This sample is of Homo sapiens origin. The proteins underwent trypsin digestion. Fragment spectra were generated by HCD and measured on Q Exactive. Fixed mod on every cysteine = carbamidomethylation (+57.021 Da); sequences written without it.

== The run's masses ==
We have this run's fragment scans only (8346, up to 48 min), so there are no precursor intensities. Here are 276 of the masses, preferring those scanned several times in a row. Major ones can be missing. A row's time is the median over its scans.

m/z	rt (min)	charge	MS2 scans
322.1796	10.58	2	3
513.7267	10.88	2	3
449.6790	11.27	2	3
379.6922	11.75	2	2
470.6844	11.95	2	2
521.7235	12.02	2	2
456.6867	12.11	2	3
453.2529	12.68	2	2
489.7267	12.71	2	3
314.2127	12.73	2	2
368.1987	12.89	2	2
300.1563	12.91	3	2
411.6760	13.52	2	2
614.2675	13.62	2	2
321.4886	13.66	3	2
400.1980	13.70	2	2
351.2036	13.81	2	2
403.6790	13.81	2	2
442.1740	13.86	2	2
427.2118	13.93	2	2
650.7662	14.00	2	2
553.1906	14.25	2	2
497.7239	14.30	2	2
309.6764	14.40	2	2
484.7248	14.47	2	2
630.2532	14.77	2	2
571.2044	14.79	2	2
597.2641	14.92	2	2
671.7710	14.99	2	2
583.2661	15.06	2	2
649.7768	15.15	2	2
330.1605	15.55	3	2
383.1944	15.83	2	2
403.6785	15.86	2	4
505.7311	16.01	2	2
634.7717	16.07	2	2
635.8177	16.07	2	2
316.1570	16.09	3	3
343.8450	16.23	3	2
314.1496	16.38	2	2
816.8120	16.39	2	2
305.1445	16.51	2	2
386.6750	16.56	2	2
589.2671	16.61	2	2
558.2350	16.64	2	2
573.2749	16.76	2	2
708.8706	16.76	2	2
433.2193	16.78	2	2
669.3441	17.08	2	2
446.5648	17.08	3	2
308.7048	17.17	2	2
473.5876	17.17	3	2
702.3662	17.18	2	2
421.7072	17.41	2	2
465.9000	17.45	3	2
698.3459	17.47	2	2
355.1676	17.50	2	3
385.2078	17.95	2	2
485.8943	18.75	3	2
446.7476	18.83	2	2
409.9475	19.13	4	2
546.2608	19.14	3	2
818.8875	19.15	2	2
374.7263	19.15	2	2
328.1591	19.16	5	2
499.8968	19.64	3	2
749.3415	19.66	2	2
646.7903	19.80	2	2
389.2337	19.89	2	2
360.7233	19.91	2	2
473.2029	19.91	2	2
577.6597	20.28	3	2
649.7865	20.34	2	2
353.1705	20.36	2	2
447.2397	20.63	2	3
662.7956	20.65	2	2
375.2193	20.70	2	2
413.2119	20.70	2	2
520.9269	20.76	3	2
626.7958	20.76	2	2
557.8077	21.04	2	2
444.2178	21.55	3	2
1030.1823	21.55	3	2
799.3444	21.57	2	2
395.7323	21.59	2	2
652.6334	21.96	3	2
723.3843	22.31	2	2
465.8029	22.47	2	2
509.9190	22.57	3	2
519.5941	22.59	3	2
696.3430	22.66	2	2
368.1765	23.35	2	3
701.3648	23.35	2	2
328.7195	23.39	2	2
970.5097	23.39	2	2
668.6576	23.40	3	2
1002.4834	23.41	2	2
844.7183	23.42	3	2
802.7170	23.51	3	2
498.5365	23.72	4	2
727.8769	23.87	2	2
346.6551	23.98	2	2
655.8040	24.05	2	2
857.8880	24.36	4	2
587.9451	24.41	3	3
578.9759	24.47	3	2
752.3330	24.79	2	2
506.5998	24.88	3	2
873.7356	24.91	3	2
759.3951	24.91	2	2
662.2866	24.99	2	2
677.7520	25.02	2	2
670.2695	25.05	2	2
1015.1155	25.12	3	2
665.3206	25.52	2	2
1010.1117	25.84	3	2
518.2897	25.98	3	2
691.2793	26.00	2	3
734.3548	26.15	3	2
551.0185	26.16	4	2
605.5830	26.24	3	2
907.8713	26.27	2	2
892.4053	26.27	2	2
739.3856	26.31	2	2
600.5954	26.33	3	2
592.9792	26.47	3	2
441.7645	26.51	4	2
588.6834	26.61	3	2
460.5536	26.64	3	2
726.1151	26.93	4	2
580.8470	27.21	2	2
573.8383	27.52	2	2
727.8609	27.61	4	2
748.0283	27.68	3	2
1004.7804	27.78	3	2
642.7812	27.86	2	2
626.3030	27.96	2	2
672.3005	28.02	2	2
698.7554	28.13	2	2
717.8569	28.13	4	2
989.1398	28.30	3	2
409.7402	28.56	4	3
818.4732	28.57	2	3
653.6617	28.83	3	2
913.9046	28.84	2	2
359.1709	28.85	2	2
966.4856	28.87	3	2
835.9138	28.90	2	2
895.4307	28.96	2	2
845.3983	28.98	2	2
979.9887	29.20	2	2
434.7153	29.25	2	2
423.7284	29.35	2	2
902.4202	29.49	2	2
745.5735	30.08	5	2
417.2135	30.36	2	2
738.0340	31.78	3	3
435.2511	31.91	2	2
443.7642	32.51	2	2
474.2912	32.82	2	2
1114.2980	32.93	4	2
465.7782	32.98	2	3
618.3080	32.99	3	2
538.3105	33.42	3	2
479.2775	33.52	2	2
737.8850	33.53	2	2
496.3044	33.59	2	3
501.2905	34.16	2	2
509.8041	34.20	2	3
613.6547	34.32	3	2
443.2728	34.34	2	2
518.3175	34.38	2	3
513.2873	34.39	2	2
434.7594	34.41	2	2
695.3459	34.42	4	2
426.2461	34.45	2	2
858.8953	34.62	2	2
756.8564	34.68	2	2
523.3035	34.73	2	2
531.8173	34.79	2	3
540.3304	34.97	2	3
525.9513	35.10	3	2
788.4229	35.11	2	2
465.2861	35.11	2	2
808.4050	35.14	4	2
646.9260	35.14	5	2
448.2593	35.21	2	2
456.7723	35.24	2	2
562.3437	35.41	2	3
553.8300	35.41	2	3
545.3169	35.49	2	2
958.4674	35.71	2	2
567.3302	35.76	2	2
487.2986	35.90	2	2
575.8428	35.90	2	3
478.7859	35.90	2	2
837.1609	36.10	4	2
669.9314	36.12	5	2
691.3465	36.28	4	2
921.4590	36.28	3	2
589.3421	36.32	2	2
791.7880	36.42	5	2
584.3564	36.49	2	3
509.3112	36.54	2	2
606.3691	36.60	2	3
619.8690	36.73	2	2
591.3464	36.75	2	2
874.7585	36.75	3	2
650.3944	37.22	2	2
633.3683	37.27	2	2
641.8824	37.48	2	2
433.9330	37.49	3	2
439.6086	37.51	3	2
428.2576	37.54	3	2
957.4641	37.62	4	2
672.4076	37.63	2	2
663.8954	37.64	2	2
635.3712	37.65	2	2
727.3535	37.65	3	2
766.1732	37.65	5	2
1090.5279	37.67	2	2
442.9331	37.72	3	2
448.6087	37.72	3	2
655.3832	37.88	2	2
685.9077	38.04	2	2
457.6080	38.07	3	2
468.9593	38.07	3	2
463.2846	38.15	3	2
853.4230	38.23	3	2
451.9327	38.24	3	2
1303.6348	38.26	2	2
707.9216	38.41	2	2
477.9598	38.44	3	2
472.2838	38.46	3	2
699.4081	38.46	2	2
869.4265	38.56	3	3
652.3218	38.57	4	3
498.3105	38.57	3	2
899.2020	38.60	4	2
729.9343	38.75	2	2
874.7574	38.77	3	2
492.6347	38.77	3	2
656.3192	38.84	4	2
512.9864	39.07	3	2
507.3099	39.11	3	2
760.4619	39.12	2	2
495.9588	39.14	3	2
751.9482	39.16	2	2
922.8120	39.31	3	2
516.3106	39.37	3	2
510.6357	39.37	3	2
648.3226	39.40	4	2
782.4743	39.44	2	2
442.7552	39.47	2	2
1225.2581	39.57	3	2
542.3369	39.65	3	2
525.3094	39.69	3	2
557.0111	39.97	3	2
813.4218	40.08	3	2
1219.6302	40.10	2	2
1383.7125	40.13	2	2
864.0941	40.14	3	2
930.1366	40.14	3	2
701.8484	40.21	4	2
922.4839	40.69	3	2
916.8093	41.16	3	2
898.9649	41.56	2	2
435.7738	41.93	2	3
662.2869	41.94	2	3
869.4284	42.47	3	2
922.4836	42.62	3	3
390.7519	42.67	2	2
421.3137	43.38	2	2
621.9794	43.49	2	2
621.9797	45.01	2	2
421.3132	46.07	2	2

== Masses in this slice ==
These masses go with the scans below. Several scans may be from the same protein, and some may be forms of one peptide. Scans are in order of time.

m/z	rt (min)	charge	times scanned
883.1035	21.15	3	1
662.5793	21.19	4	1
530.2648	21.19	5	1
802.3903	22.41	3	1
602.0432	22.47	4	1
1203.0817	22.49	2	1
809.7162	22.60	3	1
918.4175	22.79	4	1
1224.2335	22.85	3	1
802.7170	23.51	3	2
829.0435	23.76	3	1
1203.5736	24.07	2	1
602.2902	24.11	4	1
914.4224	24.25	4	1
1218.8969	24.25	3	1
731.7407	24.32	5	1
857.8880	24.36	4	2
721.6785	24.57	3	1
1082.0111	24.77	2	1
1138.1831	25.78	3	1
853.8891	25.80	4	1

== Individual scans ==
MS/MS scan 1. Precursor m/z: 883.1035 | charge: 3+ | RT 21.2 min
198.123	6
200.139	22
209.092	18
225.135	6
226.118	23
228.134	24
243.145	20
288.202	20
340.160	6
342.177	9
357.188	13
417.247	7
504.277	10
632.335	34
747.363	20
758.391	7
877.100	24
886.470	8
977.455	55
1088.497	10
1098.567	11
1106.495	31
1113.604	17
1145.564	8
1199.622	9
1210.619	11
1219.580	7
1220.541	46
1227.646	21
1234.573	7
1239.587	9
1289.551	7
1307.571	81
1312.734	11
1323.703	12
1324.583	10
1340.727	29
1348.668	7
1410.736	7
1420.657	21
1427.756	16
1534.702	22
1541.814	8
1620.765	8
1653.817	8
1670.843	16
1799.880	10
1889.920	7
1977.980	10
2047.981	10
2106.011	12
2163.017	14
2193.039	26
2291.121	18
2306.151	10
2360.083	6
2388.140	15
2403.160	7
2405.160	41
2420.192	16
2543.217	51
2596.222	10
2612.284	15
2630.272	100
Assignments: 1307.571 y11, 977.455 y8, 1220.541 y10, 2405.160 y21, 632.335 y5, 1106.495 y9, 1340.727 b12, 877.100 p-H2O^3, 228.134 internal NL, 226.118 b2-NH3, 200.139 internal NL-CO, 1534.702 y13, 1420.657 y12, 1227.646 b11, 288.202 y2, 747.363 y6, 243.145 b2, 2291.121 y20, 1113.604 b10, 1670.843 b15, 1427.756 b13, 2388.140 y21-NH3, 2163.017 y19, 357.188 b3, 1323.703 b12-NH3, 1210.619 b11-NH3, 1312.734 a12, 2047.981 y18, 1088.497 y9-H2O, 504.277 y4, 1799.880 b16, 342.177 internal NLN, 1653.817 b15-NH3, 886.470 b8, 1541.814 b14, 1889.920 y16, 1289.551 y11-H2O, 417.247 y3, 1410.736 b13-NH3, 340.160 b3-NH3, 2360.083 b21, 225.135 b2-H2O
Suggested sequence: NKNKDASKNLNLSNEETDQSEIR
Confidence: very high
Protein: Partner and localizer of BRCA2 (PALB2, Q86YC2)

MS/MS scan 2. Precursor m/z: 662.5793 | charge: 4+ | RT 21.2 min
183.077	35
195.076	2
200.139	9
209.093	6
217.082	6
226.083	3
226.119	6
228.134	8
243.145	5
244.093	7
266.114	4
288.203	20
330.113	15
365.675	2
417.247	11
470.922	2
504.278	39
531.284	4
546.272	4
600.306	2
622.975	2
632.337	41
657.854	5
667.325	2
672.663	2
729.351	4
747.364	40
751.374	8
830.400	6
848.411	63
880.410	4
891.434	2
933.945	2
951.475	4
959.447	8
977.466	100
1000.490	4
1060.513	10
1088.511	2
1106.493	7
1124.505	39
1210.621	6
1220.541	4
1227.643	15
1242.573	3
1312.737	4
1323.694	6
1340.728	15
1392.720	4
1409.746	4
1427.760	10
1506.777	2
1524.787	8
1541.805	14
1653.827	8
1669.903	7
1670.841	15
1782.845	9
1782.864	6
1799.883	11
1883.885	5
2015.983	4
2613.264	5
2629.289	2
The same neutral mass as scan 1, at another charge and at about the same time. Recurring here: scan 1's b16, y2, y3, y4, y5, y6, y9 and y10.
Assignments: 848.411 y7, 632.337 y5, 747.364 y6, 504.278 y4, 288.203 y2, 1227.643 b11, 1670.841 b15, 1340.728 b12, 1541.805 b14, 417.247 y3, 1799.883 b16, 1427.760 b13, 200.139 internal NL-CO, 1524.787 b14-NH3, 228.134 internal NL, 959.447 y8-H2O, 1653.827 b15-NH3, 244.093 internal NE, 1106.493 y9, 226.119 b2-NH3, 1210.621 b11-NH3, 1323.694 b12-NH3, 217.082 internal TD, 830.400 y7-H2O, 1782.864 b16-NH3, 243.145 b2, 1409.746 b13-H2O, 1220.541 y10, 729.351 y6-H2O, 1312.737 a12, 226.083 internal NE-H2O, 600.306 b5, 672.663 b18^3, 365.675 y6-NH3^2
Suggested sequence: NKNKDASKNLNLSNEETDQSEIR
Confidence: very high
Protein: Partner and localizer of BRCA2 (PALB2, Q86YC2)

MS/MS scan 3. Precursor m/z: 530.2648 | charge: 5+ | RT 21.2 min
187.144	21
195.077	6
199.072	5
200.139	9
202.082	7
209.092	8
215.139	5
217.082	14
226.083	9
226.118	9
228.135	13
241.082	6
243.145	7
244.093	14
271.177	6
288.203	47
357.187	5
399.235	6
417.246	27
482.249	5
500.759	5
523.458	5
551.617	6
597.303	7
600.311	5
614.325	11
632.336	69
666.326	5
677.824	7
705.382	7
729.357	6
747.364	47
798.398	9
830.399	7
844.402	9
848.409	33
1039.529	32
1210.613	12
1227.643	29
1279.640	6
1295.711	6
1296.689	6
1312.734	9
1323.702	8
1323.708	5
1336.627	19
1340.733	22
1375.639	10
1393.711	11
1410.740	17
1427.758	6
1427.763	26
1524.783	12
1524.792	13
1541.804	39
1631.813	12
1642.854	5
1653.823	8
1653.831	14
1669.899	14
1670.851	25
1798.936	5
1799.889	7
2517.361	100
Same neutral mass as scan 2, at another charge and at about the same time. The peaks in common include that scan's b14, b15, b16, y2, y3, y5, y6 and y7.
Assignments: 632.336 y5, 747.364 y6, 288.203 y2, 1541.804 b14, 848.409 y7, 1227.643 b11, 417.246 y3, 1670.851 b15, 1340.733 b12, 1410.740 b13-NH3, 217.082 internal TD, 244.093 internal NE, 228.135 internal NL, 1524.783 b14-NH3, 1210.613 b11-NH3, 614.325 b11^2, 1312.734 a12, 200.139 internal NL-CO, 226.083 internal NE-H2O, 226.118 b2-NH3, 1323.702 b12-NH3, 1653.823 b15-NH3, 705.382 b13-H2O^2, 830.399 y7-H2O, 243.145 b2, 202.082 internal SN, 1799.889 b16, 729.357 y6-H2O, 271.177 y2-NH3, 399.235 y3-H2O, 1427.758 b13, 1642.854 a15, 500.759 b9^2, 357.187 b3, 199.072 internal TD-H2O, 600.311 b5
Suggested sequence: NKNKDASKNLNLSNEETDQSEIR
Confidence: very high
Protein: Partner and localizer of BRCA2 (PALB2, Q86YC2)

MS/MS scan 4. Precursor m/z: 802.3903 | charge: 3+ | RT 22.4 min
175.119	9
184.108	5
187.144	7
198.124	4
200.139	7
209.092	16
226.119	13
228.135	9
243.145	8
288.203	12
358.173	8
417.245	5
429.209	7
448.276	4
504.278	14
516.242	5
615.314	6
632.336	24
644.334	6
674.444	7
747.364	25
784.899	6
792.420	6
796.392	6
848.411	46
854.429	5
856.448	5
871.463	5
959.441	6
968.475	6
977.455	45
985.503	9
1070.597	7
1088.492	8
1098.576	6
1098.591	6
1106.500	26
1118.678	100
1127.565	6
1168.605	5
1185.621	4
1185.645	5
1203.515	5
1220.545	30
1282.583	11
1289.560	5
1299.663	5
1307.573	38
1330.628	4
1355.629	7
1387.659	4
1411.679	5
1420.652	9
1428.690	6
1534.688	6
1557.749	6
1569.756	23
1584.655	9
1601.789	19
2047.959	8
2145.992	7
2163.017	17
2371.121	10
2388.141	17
Compared with scan 3, the neutral mass is about 242.14 Da lighter. Shared peaks include scan 3's b2, y2, y3, y5, y6 and y7. Moved by the same mass: scan 3's b5 to 358.173 (b3 here), b11 to 985.503 (b9 here), b12 to 1098.591 (b10 here), b13 to 1185.621 (b11 here), b14 to 1299.663 (b12 here).
Assignments: 848.411 y7, 977.455 y8, 1307.573 y11, 1220.545 y10, 1106.500 y9, 747.364 y6, 632.336 y5, 2163.017 y19, 504.278 y4, 226.119 b2-NH3, 288.203 y2, 175.119 y1, 985.503 b9, 228.135 internal NL, 1420.652 y12, 358.173 b3, 243.145 b2, 1088.492 y9-H2O, 429.209 b4, 2145.992 y19-NH3, 1070.597 a10, 200.139 internal NL-CO, 644.334 b6, 1098.591 b10, 968.475 b9-NH3, 796.392 p-H2O^3, 1557.749 b14, 615.314 y5-NH3, 1534.688 y13, 959.441 y8-H2O, 871.463 b8, 1299.663 b12, 1411.679 b13-NH3, 1289.560 y11-H2O, 854.429 b8-NH3, 1203.515 y10-NH3, 516.242 b5, 1168.605 b11-NH3, 417.245 y3, 1185.621 b11
Suggested sequence: NKDASKNLNLSNEETDQSEIR
Confidence: very high
Protein: Partner and localizer of BRCA2 (PALB2, Q86YC2)

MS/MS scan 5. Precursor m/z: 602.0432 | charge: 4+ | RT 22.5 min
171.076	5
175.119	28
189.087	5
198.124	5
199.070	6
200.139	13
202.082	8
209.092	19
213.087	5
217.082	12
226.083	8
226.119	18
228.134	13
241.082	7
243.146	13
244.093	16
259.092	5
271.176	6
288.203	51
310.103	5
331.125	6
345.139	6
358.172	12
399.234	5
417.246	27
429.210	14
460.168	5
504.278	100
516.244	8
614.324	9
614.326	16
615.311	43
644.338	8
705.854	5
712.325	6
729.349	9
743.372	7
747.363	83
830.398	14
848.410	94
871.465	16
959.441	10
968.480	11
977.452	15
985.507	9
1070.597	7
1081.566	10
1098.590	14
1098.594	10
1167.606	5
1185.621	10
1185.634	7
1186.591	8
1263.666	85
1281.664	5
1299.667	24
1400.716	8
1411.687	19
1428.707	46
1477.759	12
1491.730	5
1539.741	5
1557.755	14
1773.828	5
The same neutral mass as scan 4, in a different charge state and at about the same time. Shared peaks include scan 4's b14, y1, y2, y3, y4, y6, y7 and y8.
Assignments: 504.278 y4, 848.410 y7, 747.363 y6, 288.203 y2, 1428.707 b13, 615.311 y5-NH3, 175.119 y1, 417.246 y3, 1299.667 b12, 1411.687 b13-NH3, 226.119 b2-NH3, 244.093 internal NE, 871.465 b8, 614.326 y5-H2O, 977.452 y8, 830.398 y7-H2O, 1098.590 b10, 429.210 b4, 1557.755 b14, 200.139 internal NL-CO, 228.134 internal NL, 243.146 b2, 217.082 internal TD, 358.172 b3, 968.480 b9-NH3, 959.441 y8-H2O, 1185.621 b11, 1081.566 b10-NH3, 729.349 y6-H2O, 985.507 b9, 226.083 internal NE-H2O, 202.082 internal SN, 516.244 b5, 1400.716 a13, 644.338 b6, 1070.597 a10, 241.082 internal EE-H2O, 345.139 internal TDQ, 271.176 y2-NH3, 199.070 internal TD-H2O, 331.125 internal SNE, 705.854 b13-H2O^2, 171.076 b3-NH3^2, 1281.664 b12-H2O, 259.092 internal EE, 1167.606 b11-H2O, 189.087 internal TD-CO, 1773.828 b16, 399.234 y3-H2O, 460.168 internal SNEE, 1539.741 b14-H2O
Suggested sequence: NKDASKNLNLSNEETDQSEIR
Confidence: very high
Protein: Partner and localizer of BRCA2 (PALB2, Q86YC2)

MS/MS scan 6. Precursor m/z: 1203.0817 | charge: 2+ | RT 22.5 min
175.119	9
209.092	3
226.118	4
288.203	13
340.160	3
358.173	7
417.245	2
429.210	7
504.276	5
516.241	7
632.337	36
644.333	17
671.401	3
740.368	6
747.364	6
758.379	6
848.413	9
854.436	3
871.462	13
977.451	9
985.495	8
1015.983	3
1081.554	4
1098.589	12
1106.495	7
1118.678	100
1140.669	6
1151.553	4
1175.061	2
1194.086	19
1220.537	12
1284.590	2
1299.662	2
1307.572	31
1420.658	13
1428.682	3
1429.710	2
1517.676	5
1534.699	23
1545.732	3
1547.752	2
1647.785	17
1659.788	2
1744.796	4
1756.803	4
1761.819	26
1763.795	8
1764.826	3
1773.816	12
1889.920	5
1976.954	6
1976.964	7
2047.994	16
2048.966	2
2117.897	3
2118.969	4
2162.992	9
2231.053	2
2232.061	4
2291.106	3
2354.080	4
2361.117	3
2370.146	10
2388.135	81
Same neutral mass as scan 4, at another charge and at about the same time. The peaks in common include that scan's y7, y8, y9, y10, y11, y12, y13 and y19.
Assignments: 632.337 y5, 1307.572 y11, 1761.819 y15, 1534.699 y13, 1194.086 p-H2O^2, 644.333 b6, 1647.785 y14, 2047.994 y18, 871.462 b8, 288.203 y2, 1420.658 y12, 1773.816 b16, 1220.537 y10, 1098.589 b10, 2162.992 y19, 848.413 y7, 175.119 y1, 977.451 y8, 985.495 b9, 358.173 b3, 429.210 b4, 1106.495 y9, 516.241 b5, 758.379 b7, 740.368 b7-H2O, 1976.954 y17, 747.364 y6, 1889.920 y16, 504.276 y4, 1517.676 y13-NH3, 2232.061 b20+i, 226.118 b2-NH3, 1081.554 b10-NH3, 1744.796 y15-NH3, 1756.803 b16-NH3, 340.160 b3-H2O, 854.436 b8-NH3, 1015.983 y18-NH3^2, 2291.106 y20, 417.245 y3, 2231.053 b20, 1299.662 b12
Suggested sequence: NKDASKNLNLSNEETDQSEIR
Confidence: very high
Protein: Partner and localizer of BRCA2 (PALB2, Q86YC2)

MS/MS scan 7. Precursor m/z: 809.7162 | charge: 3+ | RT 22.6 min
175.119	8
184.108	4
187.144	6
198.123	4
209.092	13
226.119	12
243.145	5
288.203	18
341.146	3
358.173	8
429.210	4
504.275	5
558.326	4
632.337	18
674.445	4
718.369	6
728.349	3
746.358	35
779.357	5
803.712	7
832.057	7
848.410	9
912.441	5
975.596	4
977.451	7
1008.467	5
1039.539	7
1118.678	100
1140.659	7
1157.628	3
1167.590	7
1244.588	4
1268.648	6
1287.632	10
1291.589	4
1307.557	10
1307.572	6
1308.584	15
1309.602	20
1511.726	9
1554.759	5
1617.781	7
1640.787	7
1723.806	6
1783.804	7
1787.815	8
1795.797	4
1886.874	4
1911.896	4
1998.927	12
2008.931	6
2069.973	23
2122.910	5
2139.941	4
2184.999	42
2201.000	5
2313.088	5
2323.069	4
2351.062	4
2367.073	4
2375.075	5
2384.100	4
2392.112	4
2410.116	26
Compared with scan 4, the neutral mass is about 21.98 Da heavier. Recurring here: scan 4's b3, b4, y1, y2, y4, y5, y7 and y8. Shifted by that mass: that scan's y19 to 2184.999.
Assignments: 2184.999 y19, 2069.973 y18, 288.203 y2, 632.337 y5, 226.119 b2-NH3, 1998.927 y17, 848.410 y7, 175.119 y1, 358.173 b3, 977.451 y8, 1783.804 y15, 803.712 p-H2O^3, 2313.088 y20, 243.145 b2, 2122.910 b19-NH3, 504.275 y4, 1911.896 y16, 2139.941 b19, 429.210 b4, 1795.797 b16, 341.146 b3-NH3
Suggested sequence: NKDASKNLNLSNEETDQSEIR, carrying a sodium ion in place of a proton (+21.982 Da) at an undetermined site
Confidence: high
Protein: Partner and localizer of BRCA2 (PALB2, Q86YC2)

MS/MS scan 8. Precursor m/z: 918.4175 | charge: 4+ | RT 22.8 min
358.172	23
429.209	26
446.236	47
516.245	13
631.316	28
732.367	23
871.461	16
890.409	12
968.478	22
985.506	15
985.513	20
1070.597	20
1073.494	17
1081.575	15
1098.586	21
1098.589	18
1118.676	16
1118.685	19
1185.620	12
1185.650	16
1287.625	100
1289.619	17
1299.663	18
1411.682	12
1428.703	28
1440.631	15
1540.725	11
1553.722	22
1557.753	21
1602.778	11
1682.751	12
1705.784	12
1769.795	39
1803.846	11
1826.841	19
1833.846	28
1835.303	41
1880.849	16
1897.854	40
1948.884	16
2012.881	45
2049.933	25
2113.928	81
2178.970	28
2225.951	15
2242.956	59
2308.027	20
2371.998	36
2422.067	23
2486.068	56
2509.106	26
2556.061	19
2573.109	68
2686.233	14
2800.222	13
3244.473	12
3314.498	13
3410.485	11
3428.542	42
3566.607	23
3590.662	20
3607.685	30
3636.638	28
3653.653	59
Relative to scan 4, the neutral mass is about 1265.49 Da heavier. The peaks in common include that scan's b4, b5, b8, b9, b10, b11, b12 and b14. Moved by the same mass: scan 4's y1 to 1440.631 (y13 here), y2 to 1553.722 (y14 here), y3 to 1682.751 (y15 here), y4 to 1769.795 (y16 here), y5 to 1897.854 (y17 here).
Assignments: 2113.928 y19, 2573.109 y23, 2242.956 y20, 2486.068 y22, 446.236 y4, 2012.881 y18, 3428.542 y31, 1897.854 y17, 1769.795 y16, 2371.998 y21, 631.316 y6, 1833.846 y17-CH4SO, 2178.970 y20-CH4SO, 1428.703 b13, 429.209 b4, 2049.933 y19-CH4SO, 732.367 y7, 2422.067 y22-CH4SO, 358.172 b3, 968.478 b9-NH3, 1553.722 y14, 1557.753 b14, 2308.027 y21-CH4SO, 1070.597 a10, 2556.061 y23-NH3, 1299.663 b12, 1098.589 b10, 1948.884 y18-CH4SO, 871.461 b8, 1880.849 y17-NH3, 2225.951 y20-NH3, 1440.631 y13, 1081.575 b10-NH3, 985.506 b9, 516.245 b5, 2800.222 y25, 1185.620 b11, 1682.751 y15, 1705.784 y31-H2O^2, 1411.682 b13-NH3, 1540.725 b14-NH3, 3410.485 y31-H2O
Suggested sequence: NKDASKNLNLSNEETDQSEIRM(+15.99)SGTCTGQPSSR
Confidence: very high
Protein: Partner and localizer of BRCA2 (PALB2, Q86YC2)

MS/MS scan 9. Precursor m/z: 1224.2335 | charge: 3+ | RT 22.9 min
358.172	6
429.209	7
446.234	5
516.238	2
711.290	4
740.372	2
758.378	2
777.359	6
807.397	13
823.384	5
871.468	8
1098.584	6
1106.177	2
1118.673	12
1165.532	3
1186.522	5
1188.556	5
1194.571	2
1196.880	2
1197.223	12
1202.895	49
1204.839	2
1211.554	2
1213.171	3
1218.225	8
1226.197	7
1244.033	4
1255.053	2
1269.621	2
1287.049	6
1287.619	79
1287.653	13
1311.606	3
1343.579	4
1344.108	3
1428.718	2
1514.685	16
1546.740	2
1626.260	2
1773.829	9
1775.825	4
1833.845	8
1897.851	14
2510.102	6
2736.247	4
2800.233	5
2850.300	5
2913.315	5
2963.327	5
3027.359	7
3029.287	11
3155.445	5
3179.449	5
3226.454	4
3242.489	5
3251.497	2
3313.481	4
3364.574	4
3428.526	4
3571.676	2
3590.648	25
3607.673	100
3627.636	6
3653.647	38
Same neutral mass as scan 8, at another charge and at about the same time. The peaks in common include that scan's b5, b8, b10, b13, y4, y17, y25 and y31.
Assignments: 1202.895 p-CH4SO^3, 1897.851 y17, 1773.829 b16, 1218.225 p-H2O^3, 1833.845 y17-CH4SO, 871.468 b8, 3027.359 y27, 429.209 b4, 358.172 b3, 1098.584 b10, 777.359 y14^2, 1287.049 y23^2, 3242.489 y29, 1186.522 y21^2, 446.234 y4, 2963.327 y27-CH4SO, 2800.233 y25, 2913.315 y26, 3155.445 y28, 3428.526 y31, 3313.481 y30, 1343.579 y24^2, 516.238 b5, 1255.053 y23-CH4SO^2, 740.372 b7-H2O, 758.378 b7, 1428.718 b13
Suggested sequence: NKDASKNLNLSNEETDQSEIRM(+15.99)SGTCTGQPSSR
Confidence: high
Protein: Partner and localizer of BRCA2 (PALB2, Q86YC2)

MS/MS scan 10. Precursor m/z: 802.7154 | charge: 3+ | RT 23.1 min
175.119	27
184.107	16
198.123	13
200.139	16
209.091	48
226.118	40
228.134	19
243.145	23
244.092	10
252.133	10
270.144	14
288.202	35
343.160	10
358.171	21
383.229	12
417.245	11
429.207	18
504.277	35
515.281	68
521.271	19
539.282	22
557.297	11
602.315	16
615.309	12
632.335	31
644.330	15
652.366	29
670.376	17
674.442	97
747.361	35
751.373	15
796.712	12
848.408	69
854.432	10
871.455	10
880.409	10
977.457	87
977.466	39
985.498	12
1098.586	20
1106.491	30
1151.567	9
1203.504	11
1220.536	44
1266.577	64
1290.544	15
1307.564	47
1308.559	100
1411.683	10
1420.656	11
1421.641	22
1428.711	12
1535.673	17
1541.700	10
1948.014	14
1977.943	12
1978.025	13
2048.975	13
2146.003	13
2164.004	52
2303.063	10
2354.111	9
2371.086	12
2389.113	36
Relative to scan 4, the neutral mass is about 0.98 Da heavier. Recurring here: scan 4's y2, y3, y4, y5, y6, y7, y8 and y9. Moved by the same mass: that scan's y11 to 1308.559, y12 to 1421.641, y13 to 1535.673, y19 to 2164.004.
Assignments: 1308.559 y11, 977.457 y8, 848.408 y7, 2164.004 y19, 226.118 b2-NH3, 747.361 y6, 504.277 y4, 288.202 y2, 632.335 y5, 1106.491 y9, 175.119 y1, 243.145 b2, 1421.641 y12, 358.171 b3, 1098.586 b10, 228.134 internal NL, 429.207 b4, 1535.673 y13, 200.139 internal NL-CO, 1290.544 y11-H2O, 644.330 b6, 2048.975 y18, 2146.003 y19-H2O, 985.498 b9, 796.712 p-H2O^3, 615.309 y5-NH3, 1977.943 y17, 1203.504 y10-H2O, 417.245 y3, 1411.683 b13-H2O, 854.432 b8-NH3, 871.455 b8, 1541.700 b14-NH3, 244.092 internal DQ
Suggested sequence: NKDASKNLNLSN(+0.98)EETDQSEIR
Confidence: moderate
Alternatives: NKDASKNLNLSNEETDQSEIR at M+1 (very low)
The 1 Da shift has two readings: isotope or deamidation.
Protein: Partner and localizer of BRCA2 (PALB2, Q86YC2), if the peptide is right

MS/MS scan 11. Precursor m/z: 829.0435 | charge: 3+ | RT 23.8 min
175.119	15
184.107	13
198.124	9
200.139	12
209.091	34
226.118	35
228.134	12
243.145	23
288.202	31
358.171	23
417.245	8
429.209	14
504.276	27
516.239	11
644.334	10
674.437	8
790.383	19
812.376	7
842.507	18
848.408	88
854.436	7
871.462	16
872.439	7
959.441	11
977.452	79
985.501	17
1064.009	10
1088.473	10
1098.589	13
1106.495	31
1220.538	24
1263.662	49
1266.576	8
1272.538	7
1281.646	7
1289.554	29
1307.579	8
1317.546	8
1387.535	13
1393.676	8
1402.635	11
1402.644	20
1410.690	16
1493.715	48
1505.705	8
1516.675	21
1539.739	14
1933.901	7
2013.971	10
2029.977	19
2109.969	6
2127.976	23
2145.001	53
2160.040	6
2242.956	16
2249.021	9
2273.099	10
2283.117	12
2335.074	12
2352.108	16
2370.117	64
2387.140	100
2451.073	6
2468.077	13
Against scan 4, this peptide measures about 79.96 Da heavier. The peaks in common include that scan's y1, y2, y3, y4, y7, y8, y9 and y10. Shifted by that mass: scan 4's y11 to 1387.535.
Assignments: 848.408 y7, 977.452 y8, 2145.001 y19-H3PO4, 226.118 b2-NH3, 1106.495 y9, 288.202 y2, 1289.554 y11-H3PO4, 504.276 y4, 1220.538 y10, 243.145 b2, 358.171 b3, 1516.675 y13-H3PO4, 1402.644 y12-H3PO4, 2029.977 y18-H3PO4, 985.501 b9, 871.462 b8, 1410.690 b13-H3PO4, 175.119 y1, 1539.739 b14-H3PO4, 429.209 b4, 1098.589 b10, 1387.535 y11, 200.139 internal NL-CO, 228.134 internal NL, 516.239 b5, 959.441 y8-H2O, 1088.473 y9-H2O, 644.334 b6, 2273.099 y20-H3PO4, 417.245 y3, 854.436 b8-NH3, 1281.646 b12-H3PO4
Suggested sequence: NKDASKNLNLS(+79.97)NEETDQSEIR
Confidence: very high
Protein: Partner and localizer of BRCA2 (PALB2, Q86YC2)

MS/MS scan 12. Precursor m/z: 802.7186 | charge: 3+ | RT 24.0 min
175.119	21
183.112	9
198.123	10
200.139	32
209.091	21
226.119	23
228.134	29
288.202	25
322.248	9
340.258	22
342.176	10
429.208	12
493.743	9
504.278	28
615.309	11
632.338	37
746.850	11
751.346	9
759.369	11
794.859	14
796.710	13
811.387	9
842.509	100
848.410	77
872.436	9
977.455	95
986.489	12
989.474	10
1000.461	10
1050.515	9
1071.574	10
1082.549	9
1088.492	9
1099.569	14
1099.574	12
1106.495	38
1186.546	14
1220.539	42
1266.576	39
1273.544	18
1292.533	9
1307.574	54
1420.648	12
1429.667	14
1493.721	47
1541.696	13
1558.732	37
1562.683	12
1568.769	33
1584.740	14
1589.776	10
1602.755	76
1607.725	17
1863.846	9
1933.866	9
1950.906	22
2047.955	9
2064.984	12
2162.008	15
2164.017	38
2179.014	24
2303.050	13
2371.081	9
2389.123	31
Compared with scan 4, the neutral mass is about 0.98 Da heavier. The peaks in common include that scan's y4, y5, y7, y8, y9, y10, y11 and y12. Moved by the same mass: scan 4's b8 to 872.436, b9 to 986.489, b10 to 1099.574, b14 to 1558.732, y19 to 2164.017.
Assignments: 977.455 y8, 848.410 y7, 1307.574 y11, 1220.539 y10, 2164.017 y19, 1106.495 y9, 1558.732 b14, 632.338 y5, 200.139 internal LN-CO, 228.134 internal LN, 504.278 y4, 288.202 y2, 226.119 b2-NH3, 175.119 y1, 796.710 p-H2O^3, 1541.696 b14-NH3, 986.489 b9, 1099.574 b10, 1420.648 y12, 429.208 b4, 615.309 y5-NH3, 759.369 b7, 989.474 y17^2, 1071.574 a10, 1088.492 y9-H2O, 1082.549 b10-NH3, 493.743 b9^2, 872.436 b8
Suggested sequence: NKDASKN(+0.98)LNLSNEETDQSEIR
Confidence: moderate
Protein: Partner and localizer of BRCA2 (PALB2, Q86YC2), if the peptide is right

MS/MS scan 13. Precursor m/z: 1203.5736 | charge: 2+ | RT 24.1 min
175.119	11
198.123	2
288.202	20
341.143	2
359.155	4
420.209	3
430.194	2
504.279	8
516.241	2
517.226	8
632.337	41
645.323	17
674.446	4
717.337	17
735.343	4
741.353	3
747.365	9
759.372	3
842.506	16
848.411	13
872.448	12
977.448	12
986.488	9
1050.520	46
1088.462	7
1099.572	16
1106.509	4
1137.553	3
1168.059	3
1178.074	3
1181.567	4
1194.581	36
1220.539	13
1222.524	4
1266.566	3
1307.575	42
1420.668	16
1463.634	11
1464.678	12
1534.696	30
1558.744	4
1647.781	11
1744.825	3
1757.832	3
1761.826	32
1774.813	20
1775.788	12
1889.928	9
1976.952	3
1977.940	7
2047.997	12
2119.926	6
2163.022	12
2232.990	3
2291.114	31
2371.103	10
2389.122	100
Relative to scan 4, this peptide measures about 0.98 Da heavier. Shared peaks include that scan's y7, y8, y9, y10, y11, y12, y13 and y19. Shifted by that mass: that scan's b3 to 359.155, b4 to 430.194, b5 to 517.226, b6 to 645.323, b8 to 872.448.
Assignments: 1307.575 y11, 632.337 y5, 1194.581 p-H2O^2, 1761.826 y15, 2291.114 y20, 1534.696 y13, 1774.813 b16, 288.202 y2, 645.323 b6, 1420.668 y12, 1099.572 b10, 1220.539 y10, 848.411 y7, 2047.997 y18, 872.448 b8, 2163.022 y19, 977.448 y8, 175.119 y1, 1647.781 y14, 1889.928 y16, 747.365 y6, 986.488 b9, 504.279 y4, 517.226 b5, 1977.940 y17+i, 1106.509 y9, 359.155 b3, 1558.744 b14, 759.372 b7, 1137.553 y20-NH3^2, 1976.952 y17, 741.353 b7-H2O, 430.194 b4, 341.143 b3-H2O
Suggested sequence: N(+0.98)KDASKNLNLSNEETDQSEIR
Confidence: very high
Protein: Partner and localizer of BRCA2 (PALB2, Q86YC2)

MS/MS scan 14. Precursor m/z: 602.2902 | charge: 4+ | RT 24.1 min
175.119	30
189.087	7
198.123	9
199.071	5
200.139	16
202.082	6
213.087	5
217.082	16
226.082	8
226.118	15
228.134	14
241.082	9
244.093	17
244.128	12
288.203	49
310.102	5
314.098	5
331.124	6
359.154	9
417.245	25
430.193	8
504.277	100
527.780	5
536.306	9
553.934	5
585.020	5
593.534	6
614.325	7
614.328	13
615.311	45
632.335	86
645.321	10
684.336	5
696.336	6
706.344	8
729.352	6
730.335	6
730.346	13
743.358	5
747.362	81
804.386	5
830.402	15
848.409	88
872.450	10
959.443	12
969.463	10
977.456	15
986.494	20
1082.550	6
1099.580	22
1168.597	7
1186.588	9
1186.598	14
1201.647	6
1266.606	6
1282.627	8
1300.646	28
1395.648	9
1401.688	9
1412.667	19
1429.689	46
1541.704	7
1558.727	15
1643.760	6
The same neutral mass as scan 13, in a different charge state and at about the same time. Recurring here: scan 13's b14, y1, y2, y4, y5, y6, y7 and y8.
Assignments: 504.277 y4, 848.409 y7, 632.335 y5, 747.362 y6, 288.203 y2, 1429.689 b13, 615.311 y5-NH3, 175.119 y1, 1300.646 b12, 417.245 y3, 1099.580 b10, 986.494 b9, 1412.667 b13-NH3, 244.093 internal NE, 217.082 internal TD, 200.139 internal NL-CO, 1558.727 b14, 830.402 b15^2, 226.118 b2-H2O, 977.456 y8, 1186.598 b11, 228.134 internal NL, 959.443 y8-H2O, 244.128 b2, 969.463 b9-NH3, 872.450 b8, 645.321 b6, 1401.688 a13, 359.154 b3, 1282.627 b12-H2O, 706.344 b13-H2O^2, 430.193 b4, 226.082 internal NE-H2O, 614.325 y5-H2O, 189.087 internal TD-CO, 1541.704 b14-NH3, 1168.597 b11-H2O, 730.335 y6-NH3, 202.082 internal SN, 729.352 y6-H2O, 1082.550 b10-NH3, 331.124 internal SNE, 199.071 internal TD-H2O, 553.934 b15^3
Suggested sequence: N(+0.98)KDASKNLNLSNEETDQSEIR
Confidence: high
Protein: Partner and localizer of BRCA2 (PALB2, Q86YC2)

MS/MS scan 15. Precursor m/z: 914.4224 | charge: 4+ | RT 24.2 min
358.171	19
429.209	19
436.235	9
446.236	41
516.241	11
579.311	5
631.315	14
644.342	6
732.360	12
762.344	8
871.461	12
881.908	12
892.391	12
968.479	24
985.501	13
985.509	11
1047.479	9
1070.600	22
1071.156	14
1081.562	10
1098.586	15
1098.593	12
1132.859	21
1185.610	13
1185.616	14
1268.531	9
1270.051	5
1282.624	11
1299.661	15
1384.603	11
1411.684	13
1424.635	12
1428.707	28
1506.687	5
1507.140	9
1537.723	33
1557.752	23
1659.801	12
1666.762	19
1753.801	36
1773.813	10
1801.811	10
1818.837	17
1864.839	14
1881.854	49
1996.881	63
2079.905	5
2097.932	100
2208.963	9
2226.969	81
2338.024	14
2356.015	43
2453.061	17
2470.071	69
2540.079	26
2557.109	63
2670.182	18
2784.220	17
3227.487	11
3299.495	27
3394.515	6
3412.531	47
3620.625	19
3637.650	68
Compared with scan 8, this peptide measures about 15.98 Da lighter. The peaks in common include scan 8's b10, b11, b12, b13, b14, y4, y6 and y7. Moved by the same mass: that scan's y13 to 1424.635, y14 to 1537.723, y15 to 1666.762, y16 to 1753.801, y17 to 1881.854.
Assignments: 2097.932 y19, 2226.969 y20, 2470.071 y22, 2557.109 y23, 1996.881 y18, 1881.854 y17, 3412.531 y31, 2356.015 y21, 446.236 y4, 1753.801 y16, 1537.723 y14, 1428.707 b13, 2540.079 y23-NH3, 968.479 b9-NH3, 1557.752 b14, 1070.600 a10, 429.209 b4, 358.171 b3, 1666.762 y15, 2670.182 y24, 2784.220 y25, 1299.661 b12, 631.315 y6, 1185.616 b11, 1864.839 y17-NH3, 2338.024 y21-H2O, 1411.684 b13-NH3, 1424.635 y13, 871.461 b8, 892.391 y8, 1098.593 b10, 732.360 y7, 1282.624 b12-NH3, 985.509 b9, 516.241 b5, 1773.813 b16, 1081.562 b10-NH3, 2208.963 y20-H2O, 436.235 b8^2, 1268.531 y12, 644.342 b6, 3394.515 y31-H2O, 1270.051 y23-H2O^2, 2079.905 y19-H2O
Suggested sequence: NKDASKNLNLSNEETDQSEIRMSGTCTGQPSSR
Confidence: very high
Protein: Partner and localizer of BRCA2 (PALB2, Q86YC2)

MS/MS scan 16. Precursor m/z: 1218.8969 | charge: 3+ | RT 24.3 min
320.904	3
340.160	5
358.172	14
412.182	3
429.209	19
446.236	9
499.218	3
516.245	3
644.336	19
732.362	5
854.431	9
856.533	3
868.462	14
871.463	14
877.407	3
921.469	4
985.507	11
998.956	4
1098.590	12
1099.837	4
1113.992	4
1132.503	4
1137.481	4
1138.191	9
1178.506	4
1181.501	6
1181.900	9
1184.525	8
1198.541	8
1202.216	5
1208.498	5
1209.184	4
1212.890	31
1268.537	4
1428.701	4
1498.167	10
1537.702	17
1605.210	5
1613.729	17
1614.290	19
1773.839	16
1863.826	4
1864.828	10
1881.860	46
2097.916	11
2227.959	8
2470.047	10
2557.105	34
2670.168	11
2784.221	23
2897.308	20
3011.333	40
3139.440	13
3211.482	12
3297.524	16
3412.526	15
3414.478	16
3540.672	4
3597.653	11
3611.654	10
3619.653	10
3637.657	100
The same neutral mass as scan 15, in a different charge state and at about the same time. Shared peaks include that scan's y14, y17, y19, y22, y23, y24, y25 and y31.
Assignments: 1881.860 y17, 3011.333 y27, 2557.105 y23, 1212.890 p-H2O^3, 2784.221 y25, 2897.308 y26, 429.209 b4, 644.336 b6, 1537.702 y14, 1613.729 y29^2, 3297.524 y30, 1773.839 b16, 3412.526 y31, 871.463 b8, 358.172 b3, 3139.440 y28, 1098.590 b10, 985.507 b9, 2097.916 y19, 2670.168 y24, 2470.047 y22, 1864.828 y17-NH3, 446.236 y4, 854.431 b8-NH3, 340.160 b3-H2O, 732.362 y7, 1605.210 b29^2, 1268.537 y12, 3540.672 y32, 1099.837 y30^3, 1137.481 y11, 1428.701 b13, 998.956 y18^2, 1113.992 y20^2, 1863.826 y17-H2O, 1178.506 y21^2, 877.407 y16^2, 516.245 b5, 499.218 b5-NH3, 412.182 b4-NH3
Suggested sequence: NKDASKNLNLSNEETDQSEIRMSGTCTGQPSSR
Confidence: very high
Protein: Partner and localizer of BRCA2 (PALB2, Q86YC2)

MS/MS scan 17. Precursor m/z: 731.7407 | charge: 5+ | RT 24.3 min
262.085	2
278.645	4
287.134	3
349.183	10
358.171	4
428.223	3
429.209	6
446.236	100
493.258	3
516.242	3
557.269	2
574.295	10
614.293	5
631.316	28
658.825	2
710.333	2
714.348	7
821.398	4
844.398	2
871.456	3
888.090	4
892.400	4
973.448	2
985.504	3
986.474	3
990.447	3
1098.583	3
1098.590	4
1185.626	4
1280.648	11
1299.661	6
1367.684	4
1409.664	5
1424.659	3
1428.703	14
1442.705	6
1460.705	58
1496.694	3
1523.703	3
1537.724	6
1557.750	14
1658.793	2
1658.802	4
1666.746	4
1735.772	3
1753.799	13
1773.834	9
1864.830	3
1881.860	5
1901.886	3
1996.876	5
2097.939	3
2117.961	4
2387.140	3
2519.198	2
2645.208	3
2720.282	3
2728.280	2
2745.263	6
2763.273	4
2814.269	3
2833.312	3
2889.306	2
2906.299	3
Same neutral mass as scan 16, at another charge and at about the same time. The peaks in common include that scan's b9, b10, b13, b16, y4, y14, y17 and y19.
Assignments: 446.236 y4, 631.316 y6, 1428.703 b13, 1557.750 b14, 1753.799 y16, 574.295 y5, 349.183 y3, 1773.834 b16, 714.348 y7-H2O, 1537.724 y14, 2745.263 b25-H2O, 1299.661 b12, 429.209 b4, 1881.860 y17, 614.293 y6-NH3, 1996.876 y18, 892.400 y8, 1666.746 y15, 278.645 y5-H2O^2, 2117.961 b19, 821.398 b15-NH3^2, 1185.626 b11, 1658.802 b15, 2763.273 b25, 1098.590 b10, 888.090 b24^3, 358.171 b3, 2645.208 b24-NH3, 287.134 internal TGQ, 1735.772 y16-H2O, 2387.140 b21, 2097.939 y19, 516.242 b5, 1901.886 b17, 985.504 b9, 871.456 b8, 493.258 b9^2, 1864.830 y17-NH3, 428.223 y4-H2O, 2906.299 b26-NH3, 557.269 y5-NH3, 262.085 internal TC
Suggested sequence: NKDASKNLNLSNEETDQSEIRMSGTCTGQPSSR
Confidence: very high
Protein: Partner and localizer of BRCA2 (PALB2, Q86YC2)

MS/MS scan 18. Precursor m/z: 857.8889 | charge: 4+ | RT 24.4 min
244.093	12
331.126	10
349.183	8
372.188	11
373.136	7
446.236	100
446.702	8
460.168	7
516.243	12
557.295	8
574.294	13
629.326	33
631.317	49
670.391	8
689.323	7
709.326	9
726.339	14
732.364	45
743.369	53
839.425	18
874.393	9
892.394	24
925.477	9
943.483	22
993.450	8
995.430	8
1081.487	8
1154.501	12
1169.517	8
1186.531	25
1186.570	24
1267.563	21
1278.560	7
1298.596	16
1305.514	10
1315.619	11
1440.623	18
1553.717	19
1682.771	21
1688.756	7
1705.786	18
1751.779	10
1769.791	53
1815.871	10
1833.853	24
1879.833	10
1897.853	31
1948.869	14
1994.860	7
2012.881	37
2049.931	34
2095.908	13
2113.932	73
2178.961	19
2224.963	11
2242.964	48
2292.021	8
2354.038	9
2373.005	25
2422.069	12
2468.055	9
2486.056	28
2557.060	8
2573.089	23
Compared with scan 8, this peptide measures about 242.11 Da lighter. Shared peaks include that scan's y15, y16, y17, y18, y19, y20, y22 and y23. Shifted by that mass: that scan's b13 to 1186.570 (b11 here), b14 to 1315.619 (b12 here).
Assignments: 446.236 y4, 2113.932 y19, 743.369 b7, 1769.791 y16, 631.317 y6, 2242.964 y20, 732.364 y7, 2012.881 y18, 2049.931 y19-CH4SO, 629.326 b6, 1897.853 y17, 2486.056 y22, 1833.853 y17-CH4SO, 1186.570 b11, 892.394 y8, 2573.089 y23, 943.483 b9, 1682.771 y15, 2178.961 y20-CH4SO, 1553.717 y14, 1440.623 y13, 1705.786 y16-CH4SO, 839.425 b8-NH3, 1298.596 b12-NH3, 1948.869 y18-CH4SO, 726.339 b7-NH3, 2095.908 y19-H2O, 574.294 y5, 244.093 internal NE, 516.243 b5, 2422.069 y22-CH4SO, 1315.619 b12, 2224.963 y20-H2O, 372.188 b7^2, 331.126 internal SNE, 1879.833 y17-H2O, 1751.779 y16-H2O, 2468.055 y22-H2O, 925.477 b9-H2O, 1081.487 y29^3, 993.450 y9, 349.183 y3, 446.702 y8^2, 1994.860 y18-H2O, 373.136 internal NEE, 460.168 internal SNEE
Suggested sequence: DASKNLNLSNEETDQSEIRM(+15.99)SGTCTGQPSSR
Confidence: very high
Protein: Partner and localizer of BRCA2 (PALB2, Q86YC2)

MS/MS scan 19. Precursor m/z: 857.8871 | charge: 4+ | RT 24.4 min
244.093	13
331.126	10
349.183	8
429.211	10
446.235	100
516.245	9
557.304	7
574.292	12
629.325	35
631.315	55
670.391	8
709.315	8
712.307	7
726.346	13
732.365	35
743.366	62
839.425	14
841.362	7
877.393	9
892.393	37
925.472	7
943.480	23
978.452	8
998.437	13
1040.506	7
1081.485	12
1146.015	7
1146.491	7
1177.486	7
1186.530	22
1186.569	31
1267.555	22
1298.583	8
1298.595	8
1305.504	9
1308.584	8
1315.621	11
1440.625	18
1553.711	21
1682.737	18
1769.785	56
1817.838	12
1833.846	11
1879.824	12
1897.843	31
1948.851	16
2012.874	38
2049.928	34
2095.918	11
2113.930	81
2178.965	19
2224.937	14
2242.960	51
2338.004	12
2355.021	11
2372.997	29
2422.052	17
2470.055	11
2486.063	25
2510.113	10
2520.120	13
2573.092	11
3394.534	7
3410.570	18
The same precursor as scan 18 and at about the same time. The peaks in common include that scan's y16, y17, y18, y19, y20, y22, y23 and y29^3.
Assignments: 446.235 y4, 2113.930 y19, 743.366 b7, 1769.785 y16, 631.315 y6, 2242.960 y20, 2012.874 y18, 892.393 y8, 629.325 b6, 732.365 y7, 2049.928 y19-CH4SO, 1186.569 b11, 1897.843 y17, 2486.063 y22, 943.480 b9, 1553.711 y14, 2178.965 y20-CH4SO, 1440.625 y13, 1682.737 y15, 2422.052 y22-CH4SO, 839.425 b8-NH3, 2224.937 y20-H2O, 726.346 b7-NH3, 244.093 internal NE, 2520.120 b23-NH3, 998.437 y18-NH3^2, 1879.824 y17-H2O, 574.292 y5, 1081.485 y29^3, 2573.092 y23, 2095.918 y19-H2O, 1833.846 y17-CH4SO, 1315.621 b12, 331.126 internal SNE, 429.211 y4-NH3, 516.245 b5, 1298.583 b12-NH3, 349.183 y3, 925.472 b9-H2O, 1040.506 b10-NH3, 712.307 y13-NH3^2, 1177.486 y21-H2O^2
Suggested sequence: DASKNLNLSNEETDQSEIRM(+15.99)SGTCTGQPSSR
Confidence: very high
Protein: Partner and localizer of BRCA2 (PALB2, Q86YC2)

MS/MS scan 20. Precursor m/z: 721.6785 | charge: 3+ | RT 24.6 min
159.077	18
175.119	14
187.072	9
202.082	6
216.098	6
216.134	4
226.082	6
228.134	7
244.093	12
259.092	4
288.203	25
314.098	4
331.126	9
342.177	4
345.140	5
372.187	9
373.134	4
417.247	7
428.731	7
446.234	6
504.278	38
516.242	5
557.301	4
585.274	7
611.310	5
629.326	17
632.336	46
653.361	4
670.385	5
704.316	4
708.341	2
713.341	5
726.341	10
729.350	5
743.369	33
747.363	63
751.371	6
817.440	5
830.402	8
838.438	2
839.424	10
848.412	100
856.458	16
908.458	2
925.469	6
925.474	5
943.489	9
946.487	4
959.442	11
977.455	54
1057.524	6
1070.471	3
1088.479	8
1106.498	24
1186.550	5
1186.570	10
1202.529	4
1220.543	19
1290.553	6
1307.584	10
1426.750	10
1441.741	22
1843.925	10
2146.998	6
Against scan 5, the neutral mass is about 242.13 Da lighter. Shared peaks include scan 5's y1, y2, y3, y4, y6, y7 and y8. Moved by the same mass: that scan's b8 to 629.326 (b6 here), b9 to 743.369 (b7 here), b10 to 856.458 (b8 here), b11 to 943.489 (b9 here), b12 to 1057.524 (b10 here).
Assignments: 848.412 y7, 747.363 y6, 977.455 y8, 632.336 y5, 504.278 y4, 743.369 b7, 288.203 y2, 1106.498 y9, 1220.543 y10, 159.077 a2, 629.326 b6, 856.458 b8, 175.119 y1, 244.093 internal NE, 959.442 y8-H2O, 1186.570 b11, 726.341 b7-NH3, 1307.584 y11, 839.424 b8-NH3, 372.187 b7^2, 943.489 b9, 331.126 internal SNE, 187.072 b2, 1088.479 y9-H2O, 830.402 y7-H2O, 417.247 y3, 228.134 internal NL, 428.731 b8^2, 585.274 b11-NH3^2, 202.082 internal SN, 1290.553 y11-NH3, 1057.524 b10, 226.082 internal NE-H2O, 216.098 internal QS, 611.310 b6-H2O, 345.140 internal TDQ, 516.242 b5, 925.474 b9-H2O, 729.350 y6-H2O, 216.134 internal SK, 1202.529 y10-H2O, 373.134 internal NEE, 342.177 internal NLN, 259.092 internal EE, 838.438 b8-H2O
Suggested sequence: DASKNLNLSNEETDQSEIR
Confidence: very high
Protein: Partner and localizer of BRCA2 (PALB2, Q86YC2)

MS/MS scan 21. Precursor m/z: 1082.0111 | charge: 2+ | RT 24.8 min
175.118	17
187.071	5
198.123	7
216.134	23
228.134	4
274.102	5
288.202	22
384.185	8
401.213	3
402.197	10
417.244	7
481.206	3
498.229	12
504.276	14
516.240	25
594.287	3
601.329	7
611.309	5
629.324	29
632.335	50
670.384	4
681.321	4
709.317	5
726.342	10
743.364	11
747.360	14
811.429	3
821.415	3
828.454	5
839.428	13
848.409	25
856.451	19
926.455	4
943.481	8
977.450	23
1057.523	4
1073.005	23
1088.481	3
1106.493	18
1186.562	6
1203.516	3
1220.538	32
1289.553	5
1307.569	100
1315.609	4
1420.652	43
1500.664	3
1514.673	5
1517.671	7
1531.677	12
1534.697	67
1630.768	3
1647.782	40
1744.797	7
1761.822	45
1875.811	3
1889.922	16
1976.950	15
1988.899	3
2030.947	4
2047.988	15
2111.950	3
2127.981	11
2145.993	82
Same neutral mass as scan 20, at another charge and at about the same time. The peaks in common include that scan's y4, y5, y6, y7, y8, y9, y10 and y11.
Assignments: 1307.569 y11, 1534.697 y13, 632.335 y5, 1761.822 y15, 1420.652 y12, 1647.782 y14, 1220.538 y10, 629.324 b6, 848.409 y7, 516.240 b5, 1073.005 p-H2O^2, 977.450 y8, 216.134 internal SK, 288.202 y2, 856.451 b8, 1106.493 y9, 175.118 y1, 1889.922 y16, 1976.950 y17, 2047.988 y18, 504.276 y4, 747.360 y6, 839.428 b8-NH3, 1531.677 b14, 498.229 b5-H2O, 743.364 b7, 402.197 b4, 726.342 b7-NH3, 384.185 b4-H2O, 943.481 b9, 1517.671 y13-NH3, 1744.797 y15-NH3, 417.244 y3, 601.329 a6, 198.123 internal SK-H2O, 1186.562 b11, 187.071 b2, 1289.553 y11-H2O, 611.309 b6-H2O, 828.454 a8, 274.102 b3, 1057.523 b10, 1315.609 b12, 228.134 internal NL, 2030.947 y18-NH3, 926.455 b9-NH3, 1875.811 b17, 1088.481 y9-H2O, 1203.516 y10-NH3, 401.213 internal ASKN, 1988.899 b18
Suggested sequence: DASKNLNLSNEETDQSEIR
Confidence: very high
Protein: Partner and localizer of BRCA2 (PALB2, Q86YC2)

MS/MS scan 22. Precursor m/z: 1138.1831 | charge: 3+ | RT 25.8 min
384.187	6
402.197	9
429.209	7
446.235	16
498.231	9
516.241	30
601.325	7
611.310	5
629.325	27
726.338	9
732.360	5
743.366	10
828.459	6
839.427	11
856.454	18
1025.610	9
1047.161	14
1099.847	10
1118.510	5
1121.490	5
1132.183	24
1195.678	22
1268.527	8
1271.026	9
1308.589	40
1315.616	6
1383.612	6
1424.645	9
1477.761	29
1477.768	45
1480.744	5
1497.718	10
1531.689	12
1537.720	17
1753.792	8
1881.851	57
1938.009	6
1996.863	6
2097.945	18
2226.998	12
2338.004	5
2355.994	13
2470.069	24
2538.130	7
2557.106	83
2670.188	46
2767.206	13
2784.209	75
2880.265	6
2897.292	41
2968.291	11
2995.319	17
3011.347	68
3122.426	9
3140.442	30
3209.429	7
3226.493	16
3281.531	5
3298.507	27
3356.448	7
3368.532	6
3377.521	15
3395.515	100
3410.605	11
Compared with scan 19, this peptide measures about 15.99 Da lighter. Shared peaks include scan 19's b5, b6, b7, b12, y4 and y7. Shifted by that mass: that scan's y13 to 1424.645, y14 to 1537.720, y16 to 1753.792, y17 to 1881.851, y18 to 1996.863.
Assignments: 2557.106 y23, 2784.209 y25, 3011.347 y27, 1881.851 y17, 2670.188 y24, 2897.292 y26, 516.241 b5, 629.325 b6, 2470.069 y22, 1132.183 p-H2O^3, 856.454 b8, 2097.945 y19, 1537.720 y14, 446.235 y4, 3226.493 y29, 2355.994 y21, 2767.206 y25-NH3, 2226.998 y20, 1531.689 b14, 839.427 b8-NH3, 1099.847 y30^3, 743.366 b7, 402.197 b4, 1424.645 y13, 726.338 b7-NH3, 498.231 b5-H2O, 3122.426 y28-NH3, 1753.792 y16, 1268.527 y12, 429.209 y4-NH3, 3209.429 y29-NH3, 601.325 a6, 384.187 b4-H2O, 2880.265 y26-NH3, 1383.612 y25-H2O^2, 1315.616 b12, 828.459 a8, 1996.863 y18, 2338.004 y21-H2O, 732.360 y7, 611.310 b6-H2O
Suggested sequence: DASKNLNLSNEETDQSEIRMSGTCTGQPSSR
Confidence: very high
Protein: Partner and localizer of BRCA2 (PALB2, Q86YC2)

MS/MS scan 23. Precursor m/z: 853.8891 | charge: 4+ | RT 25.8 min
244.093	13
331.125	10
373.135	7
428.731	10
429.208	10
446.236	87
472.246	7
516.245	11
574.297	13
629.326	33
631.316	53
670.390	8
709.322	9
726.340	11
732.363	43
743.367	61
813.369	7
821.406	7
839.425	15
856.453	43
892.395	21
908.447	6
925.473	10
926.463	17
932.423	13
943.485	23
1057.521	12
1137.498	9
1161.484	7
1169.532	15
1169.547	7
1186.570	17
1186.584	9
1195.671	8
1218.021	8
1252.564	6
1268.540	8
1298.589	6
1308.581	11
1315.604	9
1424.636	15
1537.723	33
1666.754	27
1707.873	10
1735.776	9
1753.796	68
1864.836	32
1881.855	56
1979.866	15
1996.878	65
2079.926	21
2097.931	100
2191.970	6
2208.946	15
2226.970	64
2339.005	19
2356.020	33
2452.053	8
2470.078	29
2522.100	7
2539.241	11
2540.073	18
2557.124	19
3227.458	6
The same neutral mass as scan 22, in a different charge state and at about the same time. Recurring here: that scan's y14, y16, y17, y18, y19, y20, y21 and y22.
Assignments: 2097.931 y19, 446.236 y4, 1753.796 y16, 1996.878 y18, 2226.970 y20, 743.367 b7, 1881.855 y17, 631.316 y6, 856.453 b8, 732.363 y7, 1537.723 y14, 629.326 b6, 2356.020 y21, 1864.836 y17-NH3, 2470.078 y22, 1666.754 y15, 943.485 b9, 2079.926 y19-H2O, 892.395 y8, 2339.005 y21-NH3, 2540.073 y23-NH3, 926.463 b9-NH3, 1186.570 b11, 839.425 b8-NH3, 1979.866 y18-NH3, 2208.946 y20-H2O, 1424.636 y13, 932.423 y17-H2O^2, 574.297 y5, 244.093 internal NE, 1057.521 b10, 726.340 b7-NH3, 516.245 b5, 428.731 b8^2, 429.208 y4-NH3, 925.473 b9-H2O, 331.125 internal SNE, 1735.776 y16-H2O, 1137.498 y11, 1315.604 b12, 2452.053 y22-H2O, 1268.540 y12, 472.246 b9^2, 1169.547 b11-NH3, 373.135 internal NEE, 1252.564 b23-NH3^2, 1298.589 b12-NH3
Suggested sequence: DASKNLNLSNEETDQSEIRMSGTCTGQPSSR
Confidence: very high
Protein: Partner and localizer of BRCA2 (PALB2, Q86YC2)

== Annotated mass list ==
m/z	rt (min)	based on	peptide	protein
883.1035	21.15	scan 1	NKNKDASKNLNLSNEETDQSEIR	PALB2
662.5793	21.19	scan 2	NKNKDASKNLNLSNEETDQSEIR	PALB2
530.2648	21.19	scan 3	NKNKDASKNLNLSNEETDQSEIR	PALB2
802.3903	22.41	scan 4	NKDASKNLNLSNEETDQSEIR	PALB2
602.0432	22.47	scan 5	NKDASKNLNLSNEETDQSEIR	PALB2
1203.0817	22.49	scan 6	NKDASKNLNLSNEETDQSEIR	PALB2
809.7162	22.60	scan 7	NKDASKNLNLSNEETDQSEIR, carrying a sodium ion in place of a proton (+21.982 Da) at an undetermined site	PALB2
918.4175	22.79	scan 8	NKDASKNLNLSNEETDQSEIRM(+15.99)SGTCTGQPSSR	PALB2
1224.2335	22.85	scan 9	NKDASKNLNLSNEETDQSEIRM(+15.99)SGTCTGQPSSR	PALB2
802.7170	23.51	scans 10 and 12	NKDASKN(+0.98)LNLSNEETDQSEIR (uncertain)	PALB2, if the peptide is right
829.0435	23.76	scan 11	NKDASKNLNLS(+79.97)NEETDQSEIR	PALB2
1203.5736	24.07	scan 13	N(+0.98)KDASKNLNLSNEETDQSEIR	PALB2
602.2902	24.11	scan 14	N(+0.98)KDASKNLNLSNEETDQSEIR	PALB2
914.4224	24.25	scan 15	NKDASKNLNLSNEETDQSEIRMSGTCTGQPSSR	PALB2
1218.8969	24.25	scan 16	NKDASKNLNLSNEETDQSEIRMSGTCTGQPSSR	PALB2
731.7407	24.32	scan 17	NKDASKNLNLSNEETDQSEIRMSGTCTGQPSSR	PALB2
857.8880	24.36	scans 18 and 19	DASKNLNLSNEETDQSEIRM(+15.99)SGTCTGQPSSR	PALB2
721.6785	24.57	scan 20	DASKNLNLSNEETDQSEIR	PALB2
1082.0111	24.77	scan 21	DASKNLNLSNEETDQSEIR	PALB2
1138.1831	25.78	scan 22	DASKNLNLSNEETDQSEIRMSGTCTGQPSSR	PALB2
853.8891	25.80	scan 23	DASKNLNLSNEETDQSEIRMSGTCTGQPSSR	PALB2

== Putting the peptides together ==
- Scans 1, 2, 3, 4, 5, 6, 7, 8, 9, 11, 13, 14, 15, 16, 17, 18, 19, 20, 21, 22 and 23: 5 peptides of Partner and localizer of BRCA2 (PALB2, Q86YC2). These scans cover residues 442-476 of its 1186 residues. Scans 10 and 12 may belong here too.